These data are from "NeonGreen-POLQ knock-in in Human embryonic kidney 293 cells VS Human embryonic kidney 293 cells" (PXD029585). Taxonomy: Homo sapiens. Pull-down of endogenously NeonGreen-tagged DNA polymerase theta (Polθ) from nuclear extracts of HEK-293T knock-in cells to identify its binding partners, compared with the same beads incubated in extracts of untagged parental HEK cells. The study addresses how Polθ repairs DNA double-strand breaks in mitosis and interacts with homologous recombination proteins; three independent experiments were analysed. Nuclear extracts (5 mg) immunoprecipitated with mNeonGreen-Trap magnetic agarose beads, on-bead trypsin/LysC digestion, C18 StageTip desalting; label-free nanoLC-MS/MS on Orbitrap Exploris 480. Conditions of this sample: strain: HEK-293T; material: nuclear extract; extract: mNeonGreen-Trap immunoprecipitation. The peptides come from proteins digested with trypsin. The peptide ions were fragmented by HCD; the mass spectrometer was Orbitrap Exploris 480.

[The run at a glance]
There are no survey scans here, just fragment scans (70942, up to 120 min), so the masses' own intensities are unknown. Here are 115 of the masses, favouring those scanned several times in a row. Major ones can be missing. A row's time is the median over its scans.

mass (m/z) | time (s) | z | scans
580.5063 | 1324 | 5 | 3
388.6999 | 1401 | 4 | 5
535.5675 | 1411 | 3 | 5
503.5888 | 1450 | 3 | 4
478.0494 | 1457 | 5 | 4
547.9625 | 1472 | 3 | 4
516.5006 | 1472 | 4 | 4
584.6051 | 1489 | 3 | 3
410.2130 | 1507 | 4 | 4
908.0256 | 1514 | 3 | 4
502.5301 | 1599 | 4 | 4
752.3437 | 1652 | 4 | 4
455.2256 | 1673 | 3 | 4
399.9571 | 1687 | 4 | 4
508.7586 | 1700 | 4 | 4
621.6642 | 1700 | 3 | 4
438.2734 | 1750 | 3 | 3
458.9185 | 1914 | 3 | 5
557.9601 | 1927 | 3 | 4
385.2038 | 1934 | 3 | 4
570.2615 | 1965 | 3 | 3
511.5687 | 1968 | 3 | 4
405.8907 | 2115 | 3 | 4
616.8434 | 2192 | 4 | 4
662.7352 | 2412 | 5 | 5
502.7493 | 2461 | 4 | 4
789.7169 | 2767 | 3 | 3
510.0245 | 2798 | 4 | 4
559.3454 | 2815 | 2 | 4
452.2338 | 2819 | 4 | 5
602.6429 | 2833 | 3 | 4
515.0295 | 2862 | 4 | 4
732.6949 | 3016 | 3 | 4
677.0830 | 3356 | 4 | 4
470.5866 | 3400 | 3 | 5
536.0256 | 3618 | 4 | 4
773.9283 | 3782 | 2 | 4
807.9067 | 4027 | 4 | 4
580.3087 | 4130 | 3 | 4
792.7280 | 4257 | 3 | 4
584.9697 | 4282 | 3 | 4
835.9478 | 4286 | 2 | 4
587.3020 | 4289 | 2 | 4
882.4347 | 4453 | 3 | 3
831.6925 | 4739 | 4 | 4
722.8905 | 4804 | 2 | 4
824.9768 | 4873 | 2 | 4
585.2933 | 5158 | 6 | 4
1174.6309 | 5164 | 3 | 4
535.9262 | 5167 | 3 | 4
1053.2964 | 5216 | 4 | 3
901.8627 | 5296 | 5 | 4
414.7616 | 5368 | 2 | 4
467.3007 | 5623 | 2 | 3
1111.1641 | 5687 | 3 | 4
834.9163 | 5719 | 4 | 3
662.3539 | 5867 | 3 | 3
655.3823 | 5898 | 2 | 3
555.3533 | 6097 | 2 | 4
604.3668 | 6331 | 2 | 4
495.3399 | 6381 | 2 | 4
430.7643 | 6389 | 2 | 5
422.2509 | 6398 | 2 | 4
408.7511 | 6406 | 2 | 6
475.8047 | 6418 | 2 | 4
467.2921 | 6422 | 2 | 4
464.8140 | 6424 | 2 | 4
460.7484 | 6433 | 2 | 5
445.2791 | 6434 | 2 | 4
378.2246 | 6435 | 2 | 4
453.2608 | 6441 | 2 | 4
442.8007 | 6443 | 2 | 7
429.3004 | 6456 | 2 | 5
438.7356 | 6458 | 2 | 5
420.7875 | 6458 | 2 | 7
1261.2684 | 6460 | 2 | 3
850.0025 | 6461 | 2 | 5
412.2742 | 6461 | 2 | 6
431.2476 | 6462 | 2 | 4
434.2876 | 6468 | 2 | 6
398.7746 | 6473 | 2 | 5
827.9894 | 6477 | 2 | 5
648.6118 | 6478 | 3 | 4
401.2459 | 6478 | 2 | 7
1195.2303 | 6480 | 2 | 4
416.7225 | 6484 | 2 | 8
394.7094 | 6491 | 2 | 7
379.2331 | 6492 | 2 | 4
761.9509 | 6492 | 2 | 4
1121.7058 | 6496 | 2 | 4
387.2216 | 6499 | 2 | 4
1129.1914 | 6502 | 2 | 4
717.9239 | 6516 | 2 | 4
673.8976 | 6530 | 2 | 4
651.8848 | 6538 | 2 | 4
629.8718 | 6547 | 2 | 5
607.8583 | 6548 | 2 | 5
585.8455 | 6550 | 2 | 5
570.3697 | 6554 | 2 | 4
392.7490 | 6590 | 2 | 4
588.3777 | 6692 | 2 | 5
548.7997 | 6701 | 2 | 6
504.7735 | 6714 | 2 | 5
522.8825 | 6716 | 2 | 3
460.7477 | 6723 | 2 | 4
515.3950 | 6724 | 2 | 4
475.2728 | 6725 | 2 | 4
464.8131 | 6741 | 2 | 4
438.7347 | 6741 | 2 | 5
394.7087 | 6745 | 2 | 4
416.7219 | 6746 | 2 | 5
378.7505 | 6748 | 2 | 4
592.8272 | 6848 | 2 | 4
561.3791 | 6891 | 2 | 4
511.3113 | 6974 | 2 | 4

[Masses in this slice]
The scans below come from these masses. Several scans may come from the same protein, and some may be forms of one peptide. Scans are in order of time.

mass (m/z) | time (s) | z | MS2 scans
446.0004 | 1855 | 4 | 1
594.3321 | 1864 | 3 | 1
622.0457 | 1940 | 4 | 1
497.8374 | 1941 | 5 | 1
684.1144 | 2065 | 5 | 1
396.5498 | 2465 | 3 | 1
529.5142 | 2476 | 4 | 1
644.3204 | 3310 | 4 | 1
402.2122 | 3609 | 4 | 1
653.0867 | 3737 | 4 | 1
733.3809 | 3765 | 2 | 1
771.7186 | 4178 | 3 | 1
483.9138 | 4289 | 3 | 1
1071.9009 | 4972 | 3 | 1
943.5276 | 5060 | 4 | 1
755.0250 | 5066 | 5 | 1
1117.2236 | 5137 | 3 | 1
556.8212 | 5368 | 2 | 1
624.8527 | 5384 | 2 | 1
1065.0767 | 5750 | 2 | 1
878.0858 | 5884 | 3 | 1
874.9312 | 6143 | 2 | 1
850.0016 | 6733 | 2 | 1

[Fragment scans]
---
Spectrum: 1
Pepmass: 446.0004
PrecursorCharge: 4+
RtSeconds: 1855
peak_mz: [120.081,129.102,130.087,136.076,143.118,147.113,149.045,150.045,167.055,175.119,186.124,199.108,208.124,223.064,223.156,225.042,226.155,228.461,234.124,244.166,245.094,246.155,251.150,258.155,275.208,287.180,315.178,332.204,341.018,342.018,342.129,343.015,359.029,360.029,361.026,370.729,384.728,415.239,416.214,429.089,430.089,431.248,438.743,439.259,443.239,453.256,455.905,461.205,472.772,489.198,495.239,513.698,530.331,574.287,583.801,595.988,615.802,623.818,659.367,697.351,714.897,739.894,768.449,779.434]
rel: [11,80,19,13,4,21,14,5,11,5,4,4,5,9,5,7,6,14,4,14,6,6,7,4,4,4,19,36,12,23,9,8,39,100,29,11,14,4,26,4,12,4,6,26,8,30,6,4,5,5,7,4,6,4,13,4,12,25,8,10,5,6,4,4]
Peptide candidates:
1) RRPTSGLHPEDFIKK, almost certain
Ion assignments:
129.102,y1-H2O+
453.256,b8++
416.214,b11+++
623.818,b11++
147.113,y1+
130.087,y1-NH3+
384.728,b7++
120.081,imm. F
697.351,b12++
342.129,internal-PED
438.743,y7++
489.198,internal-PEDF
768.449,b7+
275.208,y2+
779.434,y6+

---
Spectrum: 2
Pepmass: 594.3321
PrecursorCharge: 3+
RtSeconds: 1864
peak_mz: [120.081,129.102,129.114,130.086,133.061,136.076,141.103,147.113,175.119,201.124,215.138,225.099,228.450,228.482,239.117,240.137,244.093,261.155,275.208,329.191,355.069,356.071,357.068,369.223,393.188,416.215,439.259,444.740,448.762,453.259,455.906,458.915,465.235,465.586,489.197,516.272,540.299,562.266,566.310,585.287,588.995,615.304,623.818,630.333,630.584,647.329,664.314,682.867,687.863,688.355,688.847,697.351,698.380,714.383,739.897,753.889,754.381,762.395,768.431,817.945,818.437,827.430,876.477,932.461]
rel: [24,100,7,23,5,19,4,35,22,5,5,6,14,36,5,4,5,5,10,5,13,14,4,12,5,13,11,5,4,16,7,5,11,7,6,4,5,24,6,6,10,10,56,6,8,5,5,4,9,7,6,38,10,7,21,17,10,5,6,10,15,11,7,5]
The same neutral mass as scan 1, at another charge and at about the same time. Shared peaks include that scan's b8++, b11++, b12++, y1+ and y2+.
Peptide candidates:
1) RRPTSGLHPEDFIKK, highly likely
Ion assignments:
129.102,y1-H2O+
623.818,b11++
697.351,b12++
147.113,y1+
120.081,imm. F
130.086,y1-NH3+
753.889,b13++
453.259,b8++
817.945,b14++
275.208,y2+
615.304,b11-NH3++
688.355,b12-H2O++
876.477,y7+
129.114,a1+
688.847,b12-NH3++
489.197,internal-PEDF
566.310,b10++
762.395,y6-NH3+
444.740,b8-NH3++

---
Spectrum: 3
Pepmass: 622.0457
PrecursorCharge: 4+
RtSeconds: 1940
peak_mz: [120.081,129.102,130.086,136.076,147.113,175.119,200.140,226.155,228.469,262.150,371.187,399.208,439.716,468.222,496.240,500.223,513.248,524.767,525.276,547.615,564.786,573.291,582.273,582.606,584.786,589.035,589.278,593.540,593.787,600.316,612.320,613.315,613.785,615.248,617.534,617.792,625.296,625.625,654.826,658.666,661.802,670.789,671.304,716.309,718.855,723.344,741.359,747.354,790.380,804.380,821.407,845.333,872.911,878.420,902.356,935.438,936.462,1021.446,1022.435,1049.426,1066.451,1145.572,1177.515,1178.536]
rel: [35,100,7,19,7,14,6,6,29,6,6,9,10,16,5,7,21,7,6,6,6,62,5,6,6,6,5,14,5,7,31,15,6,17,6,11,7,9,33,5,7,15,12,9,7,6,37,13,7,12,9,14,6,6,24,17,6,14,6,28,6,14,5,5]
Peptide candidates:
1) DNRNDTEGFKYPLGHEVNHSR, almost certain
Ion assignments:
573.291,y10++
741.359,y6+
120.081,imm. F
654.826,y11++
612.320,y5+
1049.426,b9+
902.356,b8+
513.248,y4+
136.076,imm. Y
935.438,y8+
615.248,b5+
468.222,y8++
670.789,b11++
845.333,b7+
1145.572,y10+
175.119,y1+
804.380,b14++
617.792,parent-NH3++++
439.716,y7++
625.625,b16+++ 13C
399.208,y3+
716.309,b6+
500.223,b4+
661.802,b11-H2O++
625.296,b16+++
524.767,y9++
582.606,b15+++ 13C
371.187,y6++
878.420,y7+
723.344,y6-H2O+
564.786,y10-NH3++
617.534,parent-H2O++++
262.150,y2+
547.615,y14+++
872.911,b15++
582.273,b15+++
1177.515,b10+

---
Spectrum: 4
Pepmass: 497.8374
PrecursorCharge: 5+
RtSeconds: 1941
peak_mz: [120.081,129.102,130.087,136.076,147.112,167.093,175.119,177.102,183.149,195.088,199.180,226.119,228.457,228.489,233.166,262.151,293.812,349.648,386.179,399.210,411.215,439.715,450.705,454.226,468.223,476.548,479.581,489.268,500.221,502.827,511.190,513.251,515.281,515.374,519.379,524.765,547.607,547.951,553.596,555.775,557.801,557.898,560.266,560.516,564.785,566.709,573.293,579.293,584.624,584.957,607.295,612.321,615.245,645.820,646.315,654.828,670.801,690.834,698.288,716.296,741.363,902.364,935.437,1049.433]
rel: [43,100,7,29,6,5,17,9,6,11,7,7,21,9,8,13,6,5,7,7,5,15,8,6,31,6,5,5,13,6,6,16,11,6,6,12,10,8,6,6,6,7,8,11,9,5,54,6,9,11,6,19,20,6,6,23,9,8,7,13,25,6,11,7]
The same neutral mass as scan 3, at another charge and at about the same time. Recurring here: that scan's y6+, y7++, y8+, y8++, y9++, y10++, y11++ and y14+++.
Peptide candidates:
1) DNRNDTEGFKYPLGHEVNHSR, almost certain
Ion assignments:
573.293,y10++
120.081,imm. F
468.223,y8++
136.076,imm. Y
741.363,y6+
654.828,y11++
615.245,b5+
612.321,y5+
175.119,y1+
513.251,y4+
439.715,y7++
262.151,y2+
716.296,b6+
500.221,b4+
524.765,y9++
935.437,y8+
195.088,internal-GH
547.607,y14+++
564.785,y10-NH3++
670.801,b11++
399.210,y3+
386.179,b3+
698.288,b6-H2O+
1049.433,b9+
646.315,y11-NH3++
645.820,y11-H2O++
902.364,b8+
167.093,internal-GH-CO
349.648,b6-H2O++
479.581,y12+++

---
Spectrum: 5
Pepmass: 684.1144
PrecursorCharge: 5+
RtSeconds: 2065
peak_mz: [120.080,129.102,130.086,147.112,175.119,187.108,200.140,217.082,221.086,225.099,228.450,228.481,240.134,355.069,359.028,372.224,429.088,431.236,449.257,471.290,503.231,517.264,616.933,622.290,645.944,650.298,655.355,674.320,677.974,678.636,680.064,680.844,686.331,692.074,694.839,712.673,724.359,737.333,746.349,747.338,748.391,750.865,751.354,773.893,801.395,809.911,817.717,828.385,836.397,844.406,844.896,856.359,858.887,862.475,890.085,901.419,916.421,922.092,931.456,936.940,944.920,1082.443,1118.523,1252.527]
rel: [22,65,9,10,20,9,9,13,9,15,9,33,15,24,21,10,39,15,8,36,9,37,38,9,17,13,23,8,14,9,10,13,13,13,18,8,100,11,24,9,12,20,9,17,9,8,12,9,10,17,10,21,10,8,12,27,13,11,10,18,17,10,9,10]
Peptide candidates:
1) KAACEFSETDVTNTEHHQPSNNDLNTTEKR, highly likely
Ion assignments:
120.080,imm. F
175.119,y1+
694.839,y12++
431.236,y7++
650.298,b6+
686.331,y12-NH3++
748.391,y6+
737.333,b7+
1082.443,b10+
503.231,b5+
200.140,b2+
1118.523,y19++
674.320,y17+++

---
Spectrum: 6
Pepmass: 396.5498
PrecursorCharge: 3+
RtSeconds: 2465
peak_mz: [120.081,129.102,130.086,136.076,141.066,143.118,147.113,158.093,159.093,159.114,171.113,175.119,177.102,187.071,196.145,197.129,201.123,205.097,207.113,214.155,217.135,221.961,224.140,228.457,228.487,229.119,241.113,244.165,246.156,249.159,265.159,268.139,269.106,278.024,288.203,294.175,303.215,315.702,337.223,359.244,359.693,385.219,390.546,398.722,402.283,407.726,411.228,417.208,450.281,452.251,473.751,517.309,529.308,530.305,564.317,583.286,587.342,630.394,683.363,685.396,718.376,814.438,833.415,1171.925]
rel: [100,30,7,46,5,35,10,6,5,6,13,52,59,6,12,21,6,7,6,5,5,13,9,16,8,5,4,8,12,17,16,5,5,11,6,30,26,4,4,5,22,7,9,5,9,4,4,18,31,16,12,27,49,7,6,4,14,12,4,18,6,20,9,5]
Peptide candidates:
1) QLLDMHFKR, almost certain
Ion assignments:
120.081,imm. F
175.119,y1+
450.281,y3+
294.175,y4++
303.215,y2+
359.693,y5++
417.208,y6++
452.251,b4-H2O+
587.342,y4+
473.751,y7++
833.415,y6+
224.140,b2-H2O+
390.546,parent-H2O+++
718.376,y5+
158.093,y1-NH3+
214.155,a2+
217.135,y3-NH3++
337.223,b3-H2O+
583.286,b5-H2O+

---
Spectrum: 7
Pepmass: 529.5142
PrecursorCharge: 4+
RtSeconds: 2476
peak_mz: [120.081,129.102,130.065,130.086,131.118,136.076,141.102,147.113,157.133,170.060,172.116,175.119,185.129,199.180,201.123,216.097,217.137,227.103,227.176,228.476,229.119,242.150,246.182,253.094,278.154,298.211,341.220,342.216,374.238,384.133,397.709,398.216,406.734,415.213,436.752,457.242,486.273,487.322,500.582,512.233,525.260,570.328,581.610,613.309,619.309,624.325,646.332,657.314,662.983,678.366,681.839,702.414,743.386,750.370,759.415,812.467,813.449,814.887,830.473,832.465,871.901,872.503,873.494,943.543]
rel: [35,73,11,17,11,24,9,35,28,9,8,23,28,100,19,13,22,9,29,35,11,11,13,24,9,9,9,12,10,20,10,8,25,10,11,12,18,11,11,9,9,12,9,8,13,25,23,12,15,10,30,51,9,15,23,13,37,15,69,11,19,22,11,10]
Peptide candidates:
1) KMLNEHDFEVRGDVVNGR, almost certain
Ion assignments:
120.081,imm. F
681.839,y12++
624.325,y11++
175.119,y1+
871.901,y15++
486.273,y9++
814.887,y14++
662.983,y17+++
750.370,y13++
619.309,y16+++
500.582,y13+++
525.260,parent-NH3++++
581.610,y15+++

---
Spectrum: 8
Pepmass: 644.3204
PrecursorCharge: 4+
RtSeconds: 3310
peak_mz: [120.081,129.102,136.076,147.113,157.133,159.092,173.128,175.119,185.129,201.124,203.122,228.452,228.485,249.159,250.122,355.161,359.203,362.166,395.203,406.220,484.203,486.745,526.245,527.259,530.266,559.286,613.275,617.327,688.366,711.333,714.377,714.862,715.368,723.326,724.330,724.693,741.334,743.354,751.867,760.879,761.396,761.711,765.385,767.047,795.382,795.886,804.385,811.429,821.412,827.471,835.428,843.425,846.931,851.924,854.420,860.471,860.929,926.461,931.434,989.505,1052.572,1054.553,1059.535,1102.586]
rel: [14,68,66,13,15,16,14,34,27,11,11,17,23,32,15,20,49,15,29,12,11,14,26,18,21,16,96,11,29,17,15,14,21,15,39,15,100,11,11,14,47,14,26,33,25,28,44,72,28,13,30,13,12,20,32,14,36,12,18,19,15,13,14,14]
Peptide candidates:
1) KENNSPEHLKDEVSIIQSMGYR, highly likely
Ion assignments:
741.334,y6+
613.275,y5+
136.076,imm. Y
804.385,b14++
860.929,b15++
175.119,y1+
854.420,y7+
395.203,y3+
795.886,b14-H2O++ 13C
526.245,y4+
795.382,b14-H2O++
355.161,b3-NH3+
851.924,b15-H2O++
711.333,b12++
723.326,y6-H2O+
362.166,y6-H2O++
173.128,internal-SI-CO
760.879,b13++
201.124,internal-SI
751.867,b13-H2O++
Another precursor seems to contribute: LALEQQQLICK (2+), giving y1+ 147.113, b2+ 185.129, y2+ 250.122, b7+ 811.429, y7+ 860.471, y8+ 989.505, y9+ 1102.586

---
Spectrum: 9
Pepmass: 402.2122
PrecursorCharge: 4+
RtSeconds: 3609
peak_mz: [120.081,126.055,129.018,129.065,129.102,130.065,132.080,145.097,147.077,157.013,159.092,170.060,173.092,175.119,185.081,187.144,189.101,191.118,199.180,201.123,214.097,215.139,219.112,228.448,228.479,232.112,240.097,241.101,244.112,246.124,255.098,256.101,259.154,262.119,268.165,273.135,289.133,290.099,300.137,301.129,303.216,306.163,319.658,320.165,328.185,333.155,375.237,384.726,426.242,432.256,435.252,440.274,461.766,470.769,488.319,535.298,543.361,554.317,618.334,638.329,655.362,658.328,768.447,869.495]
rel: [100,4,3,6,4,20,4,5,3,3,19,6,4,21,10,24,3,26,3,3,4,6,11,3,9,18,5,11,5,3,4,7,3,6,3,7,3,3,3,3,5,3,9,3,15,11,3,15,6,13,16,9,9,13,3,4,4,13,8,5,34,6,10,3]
Peptide candidates:
1) AFNWFATLTNHKR, almost certain
Ion assignments:
120.081,imm. F
655.362,y5+
191.118,a2+
187.144,internal-TL-CO
175.119,y1+
159.092,imm. W
435.252,y7++
384.726,y6++
328.185,y5++
554.317,y4+
470.769,y8++
219.112,b2+
333.155,b3+
768.447,y6+
461.766,y8-H2O++
440.274,y3+
273.135,internal-NW-CO
262.119,internal-FN
426.242,y7-H2O++
215.139,internal-TL
303.216,y2+
145.097,internal-AT-CO
173.092,internal-AT
535.298,y9-H2O++
301.129,internal-NW
869.495,y7+

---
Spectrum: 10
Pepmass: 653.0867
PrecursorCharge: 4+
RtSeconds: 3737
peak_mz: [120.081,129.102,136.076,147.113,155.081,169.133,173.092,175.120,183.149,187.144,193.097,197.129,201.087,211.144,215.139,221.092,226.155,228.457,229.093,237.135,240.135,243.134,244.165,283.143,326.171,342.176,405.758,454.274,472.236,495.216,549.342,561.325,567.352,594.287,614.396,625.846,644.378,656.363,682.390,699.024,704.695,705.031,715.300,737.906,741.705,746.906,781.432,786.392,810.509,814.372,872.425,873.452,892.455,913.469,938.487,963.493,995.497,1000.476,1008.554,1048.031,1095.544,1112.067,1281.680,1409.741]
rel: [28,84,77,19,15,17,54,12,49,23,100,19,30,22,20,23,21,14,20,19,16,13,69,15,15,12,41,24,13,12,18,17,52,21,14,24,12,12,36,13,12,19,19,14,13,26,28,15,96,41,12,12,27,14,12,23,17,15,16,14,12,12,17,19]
Peptide candidates:
1) AEPISSSISNMELELNIHNSKAPK, almost certain
Ion assignments:
129.102,y1-H2O+
244.165,y2+
173.092,a2+
682.390,y12++
201.087,b2+
781.432,y7+
746.906,y13++
625.846,y11++
226.155,y2-H2O+
147.113,y1+
705.031,y19+++ 13C
561.325,y10++
1008.554,y9+
737.906,y13-H2O++
1048.031,y19-NH3++
472.236,internal-PISSS
644.378,y6+
704.695,y19+++
Another precursor seems to contribute: GYEEVHVPALKPKPFGSEEQLLPVEKLPK (5+), giving b2+ 221.092, b6+ 715.300, y7+ 810.509, b7+ 814.372, b10+ 1095.544

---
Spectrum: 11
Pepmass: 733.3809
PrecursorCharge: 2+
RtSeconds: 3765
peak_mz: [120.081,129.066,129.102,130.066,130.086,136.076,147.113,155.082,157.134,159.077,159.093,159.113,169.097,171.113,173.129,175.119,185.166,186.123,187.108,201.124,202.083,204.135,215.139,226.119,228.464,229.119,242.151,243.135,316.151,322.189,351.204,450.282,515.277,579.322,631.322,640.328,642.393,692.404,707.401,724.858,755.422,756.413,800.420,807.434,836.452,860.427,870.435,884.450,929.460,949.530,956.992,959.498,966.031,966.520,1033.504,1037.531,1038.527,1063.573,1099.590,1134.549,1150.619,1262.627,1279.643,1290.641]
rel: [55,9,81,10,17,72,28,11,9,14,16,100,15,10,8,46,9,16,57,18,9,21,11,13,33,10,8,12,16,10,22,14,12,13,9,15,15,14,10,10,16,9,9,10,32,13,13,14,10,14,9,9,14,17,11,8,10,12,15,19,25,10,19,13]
Peptide candidates:
1) SVESNIEDKIFGK, almost certain
Ion assignments:
159.113,a2+
129.102,y1-H2O+
187.108,b2+
120.081,imm. F
836.452,y7+
147.113,y1+
1150.619,y10+
351.204,y3+
204.135,y2+
1279.643,y11+
201.124,internal-VE-CO
130.086,y1-NH3+
316.151,b3+
186.123,y2-H2O+
640.328,y11++
169.097,b2-H2O+
949.530,y8+
243.135,internal-IE
1063.573,y9+
215.139,internal-IE-CO
229.119,internal-VE
724.858,parent-NH3++
1262.627,b11+
707.401,y6+
631.322,y11-H2O++
202.083,internal-SN

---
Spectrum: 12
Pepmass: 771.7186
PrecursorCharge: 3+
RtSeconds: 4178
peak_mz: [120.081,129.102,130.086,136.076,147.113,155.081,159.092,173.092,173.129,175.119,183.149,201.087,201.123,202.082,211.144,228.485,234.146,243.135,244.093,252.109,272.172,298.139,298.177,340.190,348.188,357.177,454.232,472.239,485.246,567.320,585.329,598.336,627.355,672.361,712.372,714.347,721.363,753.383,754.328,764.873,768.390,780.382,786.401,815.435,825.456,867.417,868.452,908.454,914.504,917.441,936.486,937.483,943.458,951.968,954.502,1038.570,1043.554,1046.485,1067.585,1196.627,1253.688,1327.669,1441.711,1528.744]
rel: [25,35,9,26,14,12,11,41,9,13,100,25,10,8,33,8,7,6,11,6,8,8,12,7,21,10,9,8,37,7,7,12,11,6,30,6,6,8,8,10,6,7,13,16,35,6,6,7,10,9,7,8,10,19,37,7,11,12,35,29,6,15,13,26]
Against scan 10, this peptide measures about 296.18 Da lighter. Shared peaks include scan 10's b2+ and y1+. Moved by the same mass: scan 10's y6+ to 348.188 (y3+ here), y7+ to 485.246 (y4+ here), y9+ to 712.372 (y6+ here).
Peptide candidates:
1) AEPISSSISNMELELNIHNSK, almost certain
Ion assignments:
183.149,internal-PI-CO
173.092,a2+
954.502,y8+
485.246,y4+
825.456,y7+
129.102,y1-H2O+
1067.585,y9+
211.144,internal-PI
712.372,y6+
1196.627,y10+
1528.744,y13+
201.087,b2+
348.188,y3+
951.968,y17++
1327.669,y11+
147.113,y1+
1441.711,y12+
298.177,internal-PIS
598.336,y5+
357.177,internal-ELN
201.123,internal-IS
943.458,y17-NH3++
764.873,y13++
173.129,internal-IS-CO
130.086,y1-NH3+
937.483,y8-NH3+
472.239,internal-PISSS
202.082,internal-SN
298.139,b3+
936.486,y8-H2O+
340.190,internal-EPI
234.146,y2+
908.454,y16++
252.109,internal-HN
721.363,y12++
243.135,internal-EL

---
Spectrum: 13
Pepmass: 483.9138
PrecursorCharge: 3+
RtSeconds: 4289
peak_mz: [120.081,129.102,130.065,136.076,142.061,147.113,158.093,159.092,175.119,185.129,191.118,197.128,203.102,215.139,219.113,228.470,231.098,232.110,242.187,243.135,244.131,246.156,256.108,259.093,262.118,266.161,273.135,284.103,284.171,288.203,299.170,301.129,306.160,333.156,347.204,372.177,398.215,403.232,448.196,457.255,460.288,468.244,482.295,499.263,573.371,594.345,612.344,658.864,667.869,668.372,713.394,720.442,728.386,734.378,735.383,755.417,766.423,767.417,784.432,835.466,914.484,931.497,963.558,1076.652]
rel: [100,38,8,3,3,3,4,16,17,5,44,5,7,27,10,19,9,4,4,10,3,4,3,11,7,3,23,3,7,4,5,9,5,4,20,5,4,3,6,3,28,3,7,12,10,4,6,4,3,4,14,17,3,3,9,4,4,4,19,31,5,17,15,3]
Compared with scan 9, the neutral mass is about 156.10 Da lighter. Recurring here: that scan's b2+ and b3+. Moved by the same mass: that scan's y2+ to 147.113 (y1+ here), y3+ to 284.171 (y2+ here), y4+ to 398.215 (y3+ here), y5+ to 499.263 (y4+ here), y6+ to 612.344 (y5+ here).
Peptide candidates:
1) AFNWFATLTNHK, almost certain
Ion assignments:
120.081,imm. F
191.118,a2+
129.102,y1-H2O+
784.432,y7+
931.497,y8+
159.092,imm. W
713.394,y6+
499.263,y4+
219.113,b2+
284.171,y2+
612.344,y5+
448.196,internal-FNW
766.423,y7-H2O+
398.215,y3+
333.156,b3+
266.161,y2-H2O+
147.113,y1+
Another precursor seems to contribute: IEEIKDFLLTAR (3+), giving y1+ 175.119, b2+ 243.135, y2+ 246.156, y3+ 347.204, b3+ 372.177, y4+ 460.288, y5+ 573.371, y6+ 720.442, b6+ 728.386, y7+ 835.466, y8+ 963.558, y9+ 1076.652

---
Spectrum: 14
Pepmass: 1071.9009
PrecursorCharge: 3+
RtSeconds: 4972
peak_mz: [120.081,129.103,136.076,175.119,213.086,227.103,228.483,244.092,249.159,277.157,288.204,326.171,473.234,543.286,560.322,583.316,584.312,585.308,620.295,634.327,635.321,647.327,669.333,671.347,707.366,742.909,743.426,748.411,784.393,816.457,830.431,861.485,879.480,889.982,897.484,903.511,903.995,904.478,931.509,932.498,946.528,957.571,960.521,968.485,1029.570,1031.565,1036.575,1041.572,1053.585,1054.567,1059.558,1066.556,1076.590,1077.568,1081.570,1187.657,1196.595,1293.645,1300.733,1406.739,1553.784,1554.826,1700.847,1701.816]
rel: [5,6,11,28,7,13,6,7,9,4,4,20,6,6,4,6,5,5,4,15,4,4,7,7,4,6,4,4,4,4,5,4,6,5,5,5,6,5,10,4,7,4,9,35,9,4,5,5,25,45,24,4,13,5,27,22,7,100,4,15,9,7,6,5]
Peptide candidates:
1) YLNSRPSIQKPEVFFLPDLPTTPYFSR as its M+1 isotope, almost certain
Ion assignments:
1293.645,y11+
968.485,y8+
175.119,y1+
1081.570,y9+
1059.558,b9+
1187.657,b10+
326.171,y5-H2O++
634.327,b5+
1406.739,y12+
227.103,internal-PE
136.076,imm. Y
931.509,b8+
1553.784,y13+
960.521,b16++
249.159,a2+
1196.595,y10+
213.086,internal-PD
669.333,y5+
1700.847,y14+
903.995,b15++
120.081,imm. F
1077.568,y18++
830.431,b14++
748.411,b13-NH3++
1066.556,b18++
277.157,b2+
1031.565,a9+
647.327,y11++
707.366,b12++

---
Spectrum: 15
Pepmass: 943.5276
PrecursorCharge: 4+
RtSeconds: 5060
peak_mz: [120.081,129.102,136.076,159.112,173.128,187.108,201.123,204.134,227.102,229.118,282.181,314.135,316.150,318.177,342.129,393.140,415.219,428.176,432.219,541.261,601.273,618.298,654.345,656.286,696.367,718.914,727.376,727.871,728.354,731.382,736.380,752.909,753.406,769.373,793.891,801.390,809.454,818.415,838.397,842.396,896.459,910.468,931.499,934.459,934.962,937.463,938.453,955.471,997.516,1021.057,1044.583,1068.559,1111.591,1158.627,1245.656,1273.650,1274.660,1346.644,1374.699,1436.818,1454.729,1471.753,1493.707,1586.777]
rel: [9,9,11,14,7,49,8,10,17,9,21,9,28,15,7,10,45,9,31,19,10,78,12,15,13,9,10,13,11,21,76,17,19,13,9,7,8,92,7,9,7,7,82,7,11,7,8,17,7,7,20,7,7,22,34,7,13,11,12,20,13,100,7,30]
Peptide candidates:
1) KASLPNLSHVTENLIIGAFVTEPQIIQERPLTNK, about even
Ion assignments:
931.499,b9-NH3+
1436.818,y12+
1044.583,b20-NH3++
753.406,b14++ 13C
752.909,b14++
696.367,b13++
1374.699,b13-NH3+
129.102,y1-H2O+
718.914,y12++
120.081,imm. F
809.454,b15++
1021.057,y18++
Another precursor seems to contribute: VSIDPESNIISIWNNGK (2+), giving b2+ 187.108, y2+ 204.134, y3+ 318.177, b4+ 415.219, y4+ 432.219, y5+ 618.298, y6+ 731.382, y7+ 818.415, b9+ 955.471, b10+ 1068.559, y10+ 1158.627, y11+ 1245.656, y13+ 1471.753, y14+ 1586.777

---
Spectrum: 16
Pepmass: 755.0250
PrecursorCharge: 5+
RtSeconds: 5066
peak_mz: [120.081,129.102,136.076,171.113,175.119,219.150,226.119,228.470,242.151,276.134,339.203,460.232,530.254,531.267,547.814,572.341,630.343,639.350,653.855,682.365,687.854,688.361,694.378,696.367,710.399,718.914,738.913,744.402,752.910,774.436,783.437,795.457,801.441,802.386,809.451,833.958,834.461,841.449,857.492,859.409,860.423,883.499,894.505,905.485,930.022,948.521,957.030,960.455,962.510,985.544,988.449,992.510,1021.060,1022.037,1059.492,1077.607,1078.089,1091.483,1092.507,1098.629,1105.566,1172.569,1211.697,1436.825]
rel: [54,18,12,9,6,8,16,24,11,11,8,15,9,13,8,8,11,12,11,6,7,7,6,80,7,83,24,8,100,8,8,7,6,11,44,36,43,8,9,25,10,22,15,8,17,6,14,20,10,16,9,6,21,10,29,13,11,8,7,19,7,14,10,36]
Peptide candidates:
1) KASLPNLSHVTENLIIGAFVTEPQIIQERPLTNK, almost certain
Ion assignments:
752.910,b14++
718.914,y12++
696.367,b13++
120.081,imm. F
809.451,b15++
834.461,y14++ 13C
833.958,y14++
1436.825,y12+
883.499,y15++
1021.060,y18++
1098.629,y9+
129.102,y1-H2O+
930.022,b18++
226.119,internal-PQ
985.544,y8+
894.505,b17++
957.030,y16++
1077.607,y19++
639.350,b12++
630.343,b12-H2O++
242.151,internal-QI
276.134,internal-GAF
171.113,internal-IG
857.492,y7+
783.437,y13++
744.402,b14-NH3++
774.436,y13-H2O++
339.203,internal-PQI
572.341,y5+
688.361,b13-NH3++ 13C
687.854,b13-NH3++
710.399,y12-NH3++
948.521,b9+

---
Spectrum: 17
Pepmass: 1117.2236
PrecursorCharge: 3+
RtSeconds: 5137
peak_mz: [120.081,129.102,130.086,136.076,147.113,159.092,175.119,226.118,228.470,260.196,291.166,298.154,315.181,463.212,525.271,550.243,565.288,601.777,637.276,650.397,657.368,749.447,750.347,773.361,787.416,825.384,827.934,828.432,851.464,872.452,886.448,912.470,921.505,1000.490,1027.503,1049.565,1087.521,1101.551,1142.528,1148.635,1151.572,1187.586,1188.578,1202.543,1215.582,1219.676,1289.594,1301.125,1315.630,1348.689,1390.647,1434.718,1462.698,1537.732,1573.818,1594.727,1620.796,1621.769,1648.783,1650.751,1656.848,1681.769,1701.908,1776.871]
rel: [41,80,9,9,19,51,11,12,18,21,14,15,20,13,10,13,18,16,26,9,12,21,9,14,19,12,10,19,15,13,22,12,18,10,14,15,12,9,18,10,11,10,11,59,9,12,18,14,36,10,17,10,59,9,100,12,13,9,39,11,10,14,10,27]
Peptide candidates:
1) NREEMLLNSDIFWKPQEAVQGDVGSFVLK, highly likely
Ion assignments:
1573.818,y15+
129.102,y1-H2O+
1462.698,b12+
1202.543,b10+
159.092,imm. W
120.081,imm. F
1648.783,b13+
1315.630,b11+
1776.871,b14+
886.448,b7+
260.196,y2+
749.447,y7+
315.181,internal-WK
147.113,y1+
787.416,y15++
921.505,y9+
601.777,b10++
851.464,y16++
1049.565,y10+
773.361,b6+
1301.125,b22++
1620.796,a13+
226.118,internal-PQ
1087.521,b9+
1219.676,y12+
1000.490,b8+
1148.635,y11+
1701.908,y16+
130.086,y1-NH3+
1101.551,b18++

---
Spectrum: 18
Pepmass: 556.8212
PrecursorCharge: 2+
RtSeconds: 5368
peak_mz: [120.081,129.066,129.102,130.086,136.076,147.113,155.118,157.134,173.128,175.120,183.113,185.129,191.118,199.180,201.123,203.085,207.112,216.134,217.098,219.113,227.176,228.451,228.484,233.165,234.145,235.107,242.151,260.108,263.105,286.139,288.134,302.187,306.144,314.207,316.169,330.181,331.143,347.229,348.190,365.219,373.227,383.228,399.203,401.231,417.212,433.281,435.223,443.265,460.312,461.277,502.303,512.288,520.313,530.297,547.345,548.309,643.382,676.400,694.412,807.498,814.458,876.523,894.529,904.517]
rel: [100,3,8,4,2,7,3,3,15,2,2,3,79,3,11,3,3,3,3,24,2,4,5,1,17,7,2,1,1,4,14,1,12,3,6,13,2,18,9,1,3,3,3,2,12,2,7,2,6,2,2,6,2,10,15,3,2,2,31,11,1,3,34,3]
Peptide candidates:
1) AFSLFSILSK, almost certain
Ion assignments:
120.081,imm. F
191.118,a2+
894.529,y8+
694.412,y6+
219.113,b2+
347.229,y3+
234.145,y2+
173.128,internal-SL-CO
547.345,y5+
288.134,b3-H2O+
330.181,internal-FSL-H2O
306.144,b3+
807.498,y7+
201.123,internal-SL
348.190,internal-FSL
129.102,y1-H2O+
435.223,internal-SLFS
147.113,y1+
235.107,internal-FS
460.312,y4+
130.086,y1-NH3+
207.112,internal-FS-CO
199.180,internal-IL-CO
876.523,y8-H2O+
217.098,internal-FS-H2O
548.309,parent-NH3++
216.134,y2-H2O+
314.207,internal-SIL
461.277,internal-LFSI
183.113,internal-SL-H2O
227.176,internal-IL
676.400,y6-H2O+

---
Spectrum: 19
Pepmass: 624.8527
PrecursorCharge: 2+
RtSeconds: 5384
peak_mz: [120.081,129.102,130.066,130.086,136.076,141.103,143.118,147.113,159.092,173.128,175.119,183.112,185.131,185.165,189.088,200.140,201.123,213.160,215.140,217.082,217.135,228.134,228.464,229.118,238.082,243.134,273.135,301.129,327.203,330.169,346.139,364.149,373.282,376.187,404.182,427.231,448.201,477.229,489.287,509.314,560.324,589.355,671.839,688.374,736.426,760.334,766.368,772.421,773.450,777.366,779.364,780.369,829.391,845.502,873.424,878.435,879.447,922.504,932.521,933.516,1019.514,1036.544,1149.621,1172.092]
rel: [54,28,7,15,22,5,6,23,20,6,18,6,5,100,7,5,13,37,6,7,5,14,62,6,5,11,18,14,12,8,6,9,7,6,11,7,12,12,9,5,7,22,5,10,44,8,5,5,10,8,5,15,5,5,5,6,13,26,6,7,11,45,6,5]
Peptide candidates:
1) VLNWFSELIK, almost certain
Ion assignments:
185.165,a2+
120.081,imm. F
1036.544,y8+
736.426,y6+
213.160,b2+
129.102,y1-H2O+
922.504,y7+
147.113,y1+
589.355,y5+
159.092,imm. W
273.135,internal-NW-CO
130.086,y1-NH3+
301.129,internal-NW
228.134,internal-LN
327.203,b3+
448.201,internal-NWF
1019.514,y8-NH3+
243.134,internal-EL
364.149,internal-FSE
330.169,internal-SEL
189.088,internal-SE-CO
373.282,y3+
217.082,internal-SE
215.140,internal-EL-CO
1149.621,y9+
346.139,internal-FSE-H2O
200.140,internal-LN-CO

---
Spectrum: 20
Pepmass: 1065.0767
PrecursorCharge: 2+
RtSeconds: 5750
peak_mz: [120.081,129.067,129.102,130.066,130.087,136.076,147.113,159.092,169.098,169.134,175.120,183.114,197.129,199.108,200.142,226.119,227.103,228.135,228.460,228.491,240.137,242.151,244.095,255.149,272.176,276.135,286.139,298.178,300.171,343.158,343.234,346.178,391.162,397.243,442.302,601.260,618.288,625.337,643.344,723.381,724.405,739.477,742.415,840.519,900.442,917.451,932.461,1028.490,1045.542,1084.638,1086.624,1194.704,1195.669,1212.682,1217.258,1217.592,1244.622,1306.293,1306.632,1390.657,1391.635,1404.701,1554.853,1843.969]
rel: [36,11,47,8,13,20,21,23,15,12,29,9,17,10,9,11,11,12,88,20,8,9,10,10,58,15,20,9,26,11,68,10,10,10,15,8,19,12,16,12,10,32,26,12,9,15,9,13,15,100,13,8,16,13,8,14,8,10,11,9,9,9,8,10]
Peptide candidates:
1) WIFQDNLQPFTPSLVPVK, almost certain
Ion assignments:
1084.638,y10+
343.234,y3+
272.176,a2+
129.102,y1-H2O+
120.081,imm. F
739.477,y7+
300.171,b2+
159.092,imm. W
147.113,y1+
286.139,internal-TPS
197.129,internal-VP
1195.669,y11-NH3+
643.344,internal-PFTPSL
917.451,b7+
442.302,y4+
276.135,internal-FQ
130.087,y1-NH3+
1028.490,b8-NH3+
228.135,internal-NL
840.519,y8+
169.134,internal-VP-CO
226.119,internal-QP
391.162,internal-FQD
244.095,internal-QD
346.178,internal-PFT
397.243,internal-PSLV
199.108,internal-TP
298.178,internal-PSL
242.151,internal-LQ
1554.853,y14+

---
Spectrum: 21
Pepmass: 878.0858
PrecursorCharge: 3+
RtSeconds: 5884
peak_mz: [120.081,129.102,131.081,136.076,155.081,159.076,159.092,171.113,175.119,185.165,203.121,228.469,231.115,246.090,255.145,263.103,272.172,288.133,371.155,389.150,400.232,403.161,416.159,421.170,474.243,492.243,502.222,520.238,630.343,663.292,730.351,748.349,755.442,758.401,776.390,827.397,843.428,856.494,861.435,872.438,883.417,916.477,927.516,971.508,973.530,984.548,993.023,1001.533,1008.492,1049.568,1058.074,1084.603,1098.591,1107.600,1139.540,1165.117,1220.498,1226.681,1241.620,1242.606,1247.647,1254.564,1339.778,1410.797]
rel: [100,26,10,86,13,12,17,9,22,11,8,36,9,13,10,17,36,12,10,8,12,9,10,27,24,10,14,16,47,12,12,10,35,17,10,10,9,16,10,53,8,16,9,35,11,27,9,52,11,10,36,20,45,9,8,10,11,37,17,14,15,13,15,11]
Peptide candidates:
1) MNSTPSGEWFTFYLVNQGVCVPR, highly likely
Ion assignments:
120.081,imm. F
136.076,imm. Y
872.438,y8+
630.343,y6+
272.172,y2+
971.508,y9+
474.243,y4+
175.119,y1+
1084.603,y10+
159.092,imm. W
758.401,y7+
1247.647,y11+
1242.606,y22-NH3++
246.090,b2+
1220.498,b11-H2O+
416.159,b4-H2O+
371.155,internal-PSGE
255.145,y2-NH3+
Another precursor seems to contribute: GTFDVIGLYEEAIKNGATPIQELR (3+), giving b2+ 159.076, b4+ 421.170, b5+ 520.238, y6+ 755.442, y9+ 984.548, y10+ 1098.591, y11+ 1226.681, y13+ 1410.797

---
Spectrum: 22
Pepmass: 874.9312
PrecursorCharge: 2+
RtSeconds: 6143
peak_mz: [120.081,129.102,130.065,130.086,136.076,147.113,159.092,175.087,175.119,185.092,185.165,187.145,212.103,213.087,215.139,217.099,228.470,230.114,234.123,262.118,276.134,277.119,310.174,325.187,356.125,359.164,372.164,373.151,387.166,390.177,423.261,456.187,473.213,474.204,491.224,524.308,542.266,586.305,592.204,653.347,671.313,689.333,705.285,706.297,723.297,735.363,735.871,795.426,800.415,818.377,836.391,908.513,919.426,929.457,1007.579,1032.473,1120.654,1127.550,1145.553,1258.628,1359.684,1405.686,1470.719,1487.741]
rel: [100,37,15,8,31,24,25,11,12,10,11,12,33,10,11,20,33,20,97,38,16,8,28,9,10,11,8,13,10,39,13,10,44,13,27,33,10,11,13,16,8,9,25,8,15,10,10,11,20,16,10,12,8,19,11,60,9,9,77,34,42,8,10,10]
Peptide candidates:
1) NFQTILCEFETLYK, almost certain
Ion assignments:
120.081,imm. F
234.123,a2+
1145.553,y9+
1032.473,y8+
473.213,b4-H2O+
1359.684,y11+
390.177,b3+
262.118,b2+
129.102,y1-H2O+
1258.628,y10+
524.308,y4+
212.103,internal-QT-H2O
136.076,imm. Y
310.174,y2+
491.224,b4+
147.113,y1+
230.114,internal-QT
800.415,y6+
217.099,internal-LC
929.457,y7+
653.347,y5+
276.134,internal-FQ
373.151,b3-NH3+
423.261,y3+
474.204,b4-NH3+
187.145,internal-TI-CO
215.139,internal-TI
586.305,b5-H2O+
1470.719,y12-NH3+
1487.741,y12+
735.871,y12-NH3++
735.363,y12-H2O++
1127.550,y9-H2O+
130.086,y1-NH3+
277.119,internal-EF
372.164,b3-H2O+

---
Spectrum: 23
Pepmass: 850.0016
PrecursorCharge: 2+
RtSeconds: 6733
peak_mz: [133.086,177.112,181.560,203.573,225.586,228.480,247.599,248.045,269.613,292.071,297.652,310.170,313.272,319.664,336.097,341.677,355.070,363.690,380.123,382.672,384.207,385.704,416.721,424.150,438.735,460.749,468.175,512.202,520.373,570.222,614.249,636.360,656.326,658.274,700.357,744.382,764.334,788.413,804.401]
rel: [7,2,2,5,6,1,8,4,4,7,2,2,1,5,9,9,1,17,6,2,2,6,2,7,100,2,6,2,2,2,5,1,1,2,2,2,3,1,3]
Peptide candidates: no reliable match

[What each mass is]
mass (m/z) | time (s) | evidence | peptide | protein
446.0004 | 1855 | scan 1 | RRPTSGLHPEDFIKK | BRCA1
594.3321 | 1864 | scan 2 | RRPTSGLHPEDFIKK | BRCA1
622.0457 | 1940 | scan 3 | DNRNDTEGFKYPLGHEVNHSR | BRCA1
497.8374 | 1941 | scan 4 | DNRNDTEGFKYPLGHEVNHSR | BRCA1
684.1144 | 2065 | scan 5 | KAACEFSETDVTNTEHHQPSNNDLNTTEKR | BRCA1
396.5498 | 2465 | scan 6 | QLLDMHFKR | CTCF
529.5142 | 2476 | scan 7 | KMLNEHDFEVRGDVVNGR | BRCA1
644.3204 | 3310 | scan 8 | KENNSPEHLKDEVSIIQSMGYR | BRCA1
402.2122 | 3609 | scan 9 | AFNWFATLTNHKR | ZNF680
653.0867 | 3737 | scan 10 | AEPISSSISNMELELNIHNSKAPK | BRCA1
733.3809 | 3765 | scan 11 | SVESNIEDKIFGK | BRCA1
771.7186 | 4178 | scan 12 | AEPISSSISNMELELNIHNSK | BRCA1
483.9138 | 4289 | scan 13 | AFNWFATLTNHK | ZNF680
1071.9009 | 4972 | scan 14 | YLNSRPSIQKPEVFFLPDLPTTPYFSR as its M+1 isotope | ASPHD2
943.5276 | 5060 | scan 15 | KASLPNLSHVTENLIIGAFVTEPQIIQERPLTNK (uncertain) | BRCA1, if the peptide is right
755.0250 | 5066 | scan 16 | KASLPNLSHVTENLIIGAFVTEPQIIQERPLTNK | BRCA1
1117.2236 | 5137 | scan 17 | NREEMLLNSDIFWKPQEAVQGDVGSFVLK | ILVBL
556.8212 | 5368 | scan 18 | AFSLFSILSK | ZNF680
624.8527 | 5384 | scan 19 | VLNWFSELIK | ZNF680
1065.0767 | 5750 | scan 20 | WIFQDNLQPFTPSLVPVK | LRIF1
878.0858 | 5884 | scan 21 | MNSTPSGEWFTFYLVNQGVCVPR | ASPHD2
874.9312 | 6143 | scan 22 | NFQTILCEFETLYK | ASPHD2
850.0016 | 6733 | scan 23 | unlabelled | -

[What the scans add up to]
- Scans 1, 2, 3, 4, 5, 7, 8, 10, 11, 12 and 16: 9 peptides of Breast cancer type 1 susceptibility protein (BRCA1, P38398). These scans cover residues 110-131, 223-252, 451-463, 468-501, 506-520, 584-607, 821-841 and 1727-1744 of its 1863 residues. Scan 15 may belong here too.
- Scans 9, 13, 18 and 19: 4 peptides of Zinc finger protein 680 (ZNF680, Q8NEM1). These scans cover residues 218-227, 274-283 and 302-314 of its 530 residues.
- Scans 14, 21 and 22: 3 peptides of Aspartate beta-hydroxylase domain-containing protein 2 (ASPHD2, Q6ICH7). These scans cover residues 155-181, 194-207 and 220-242 of its 369 residues.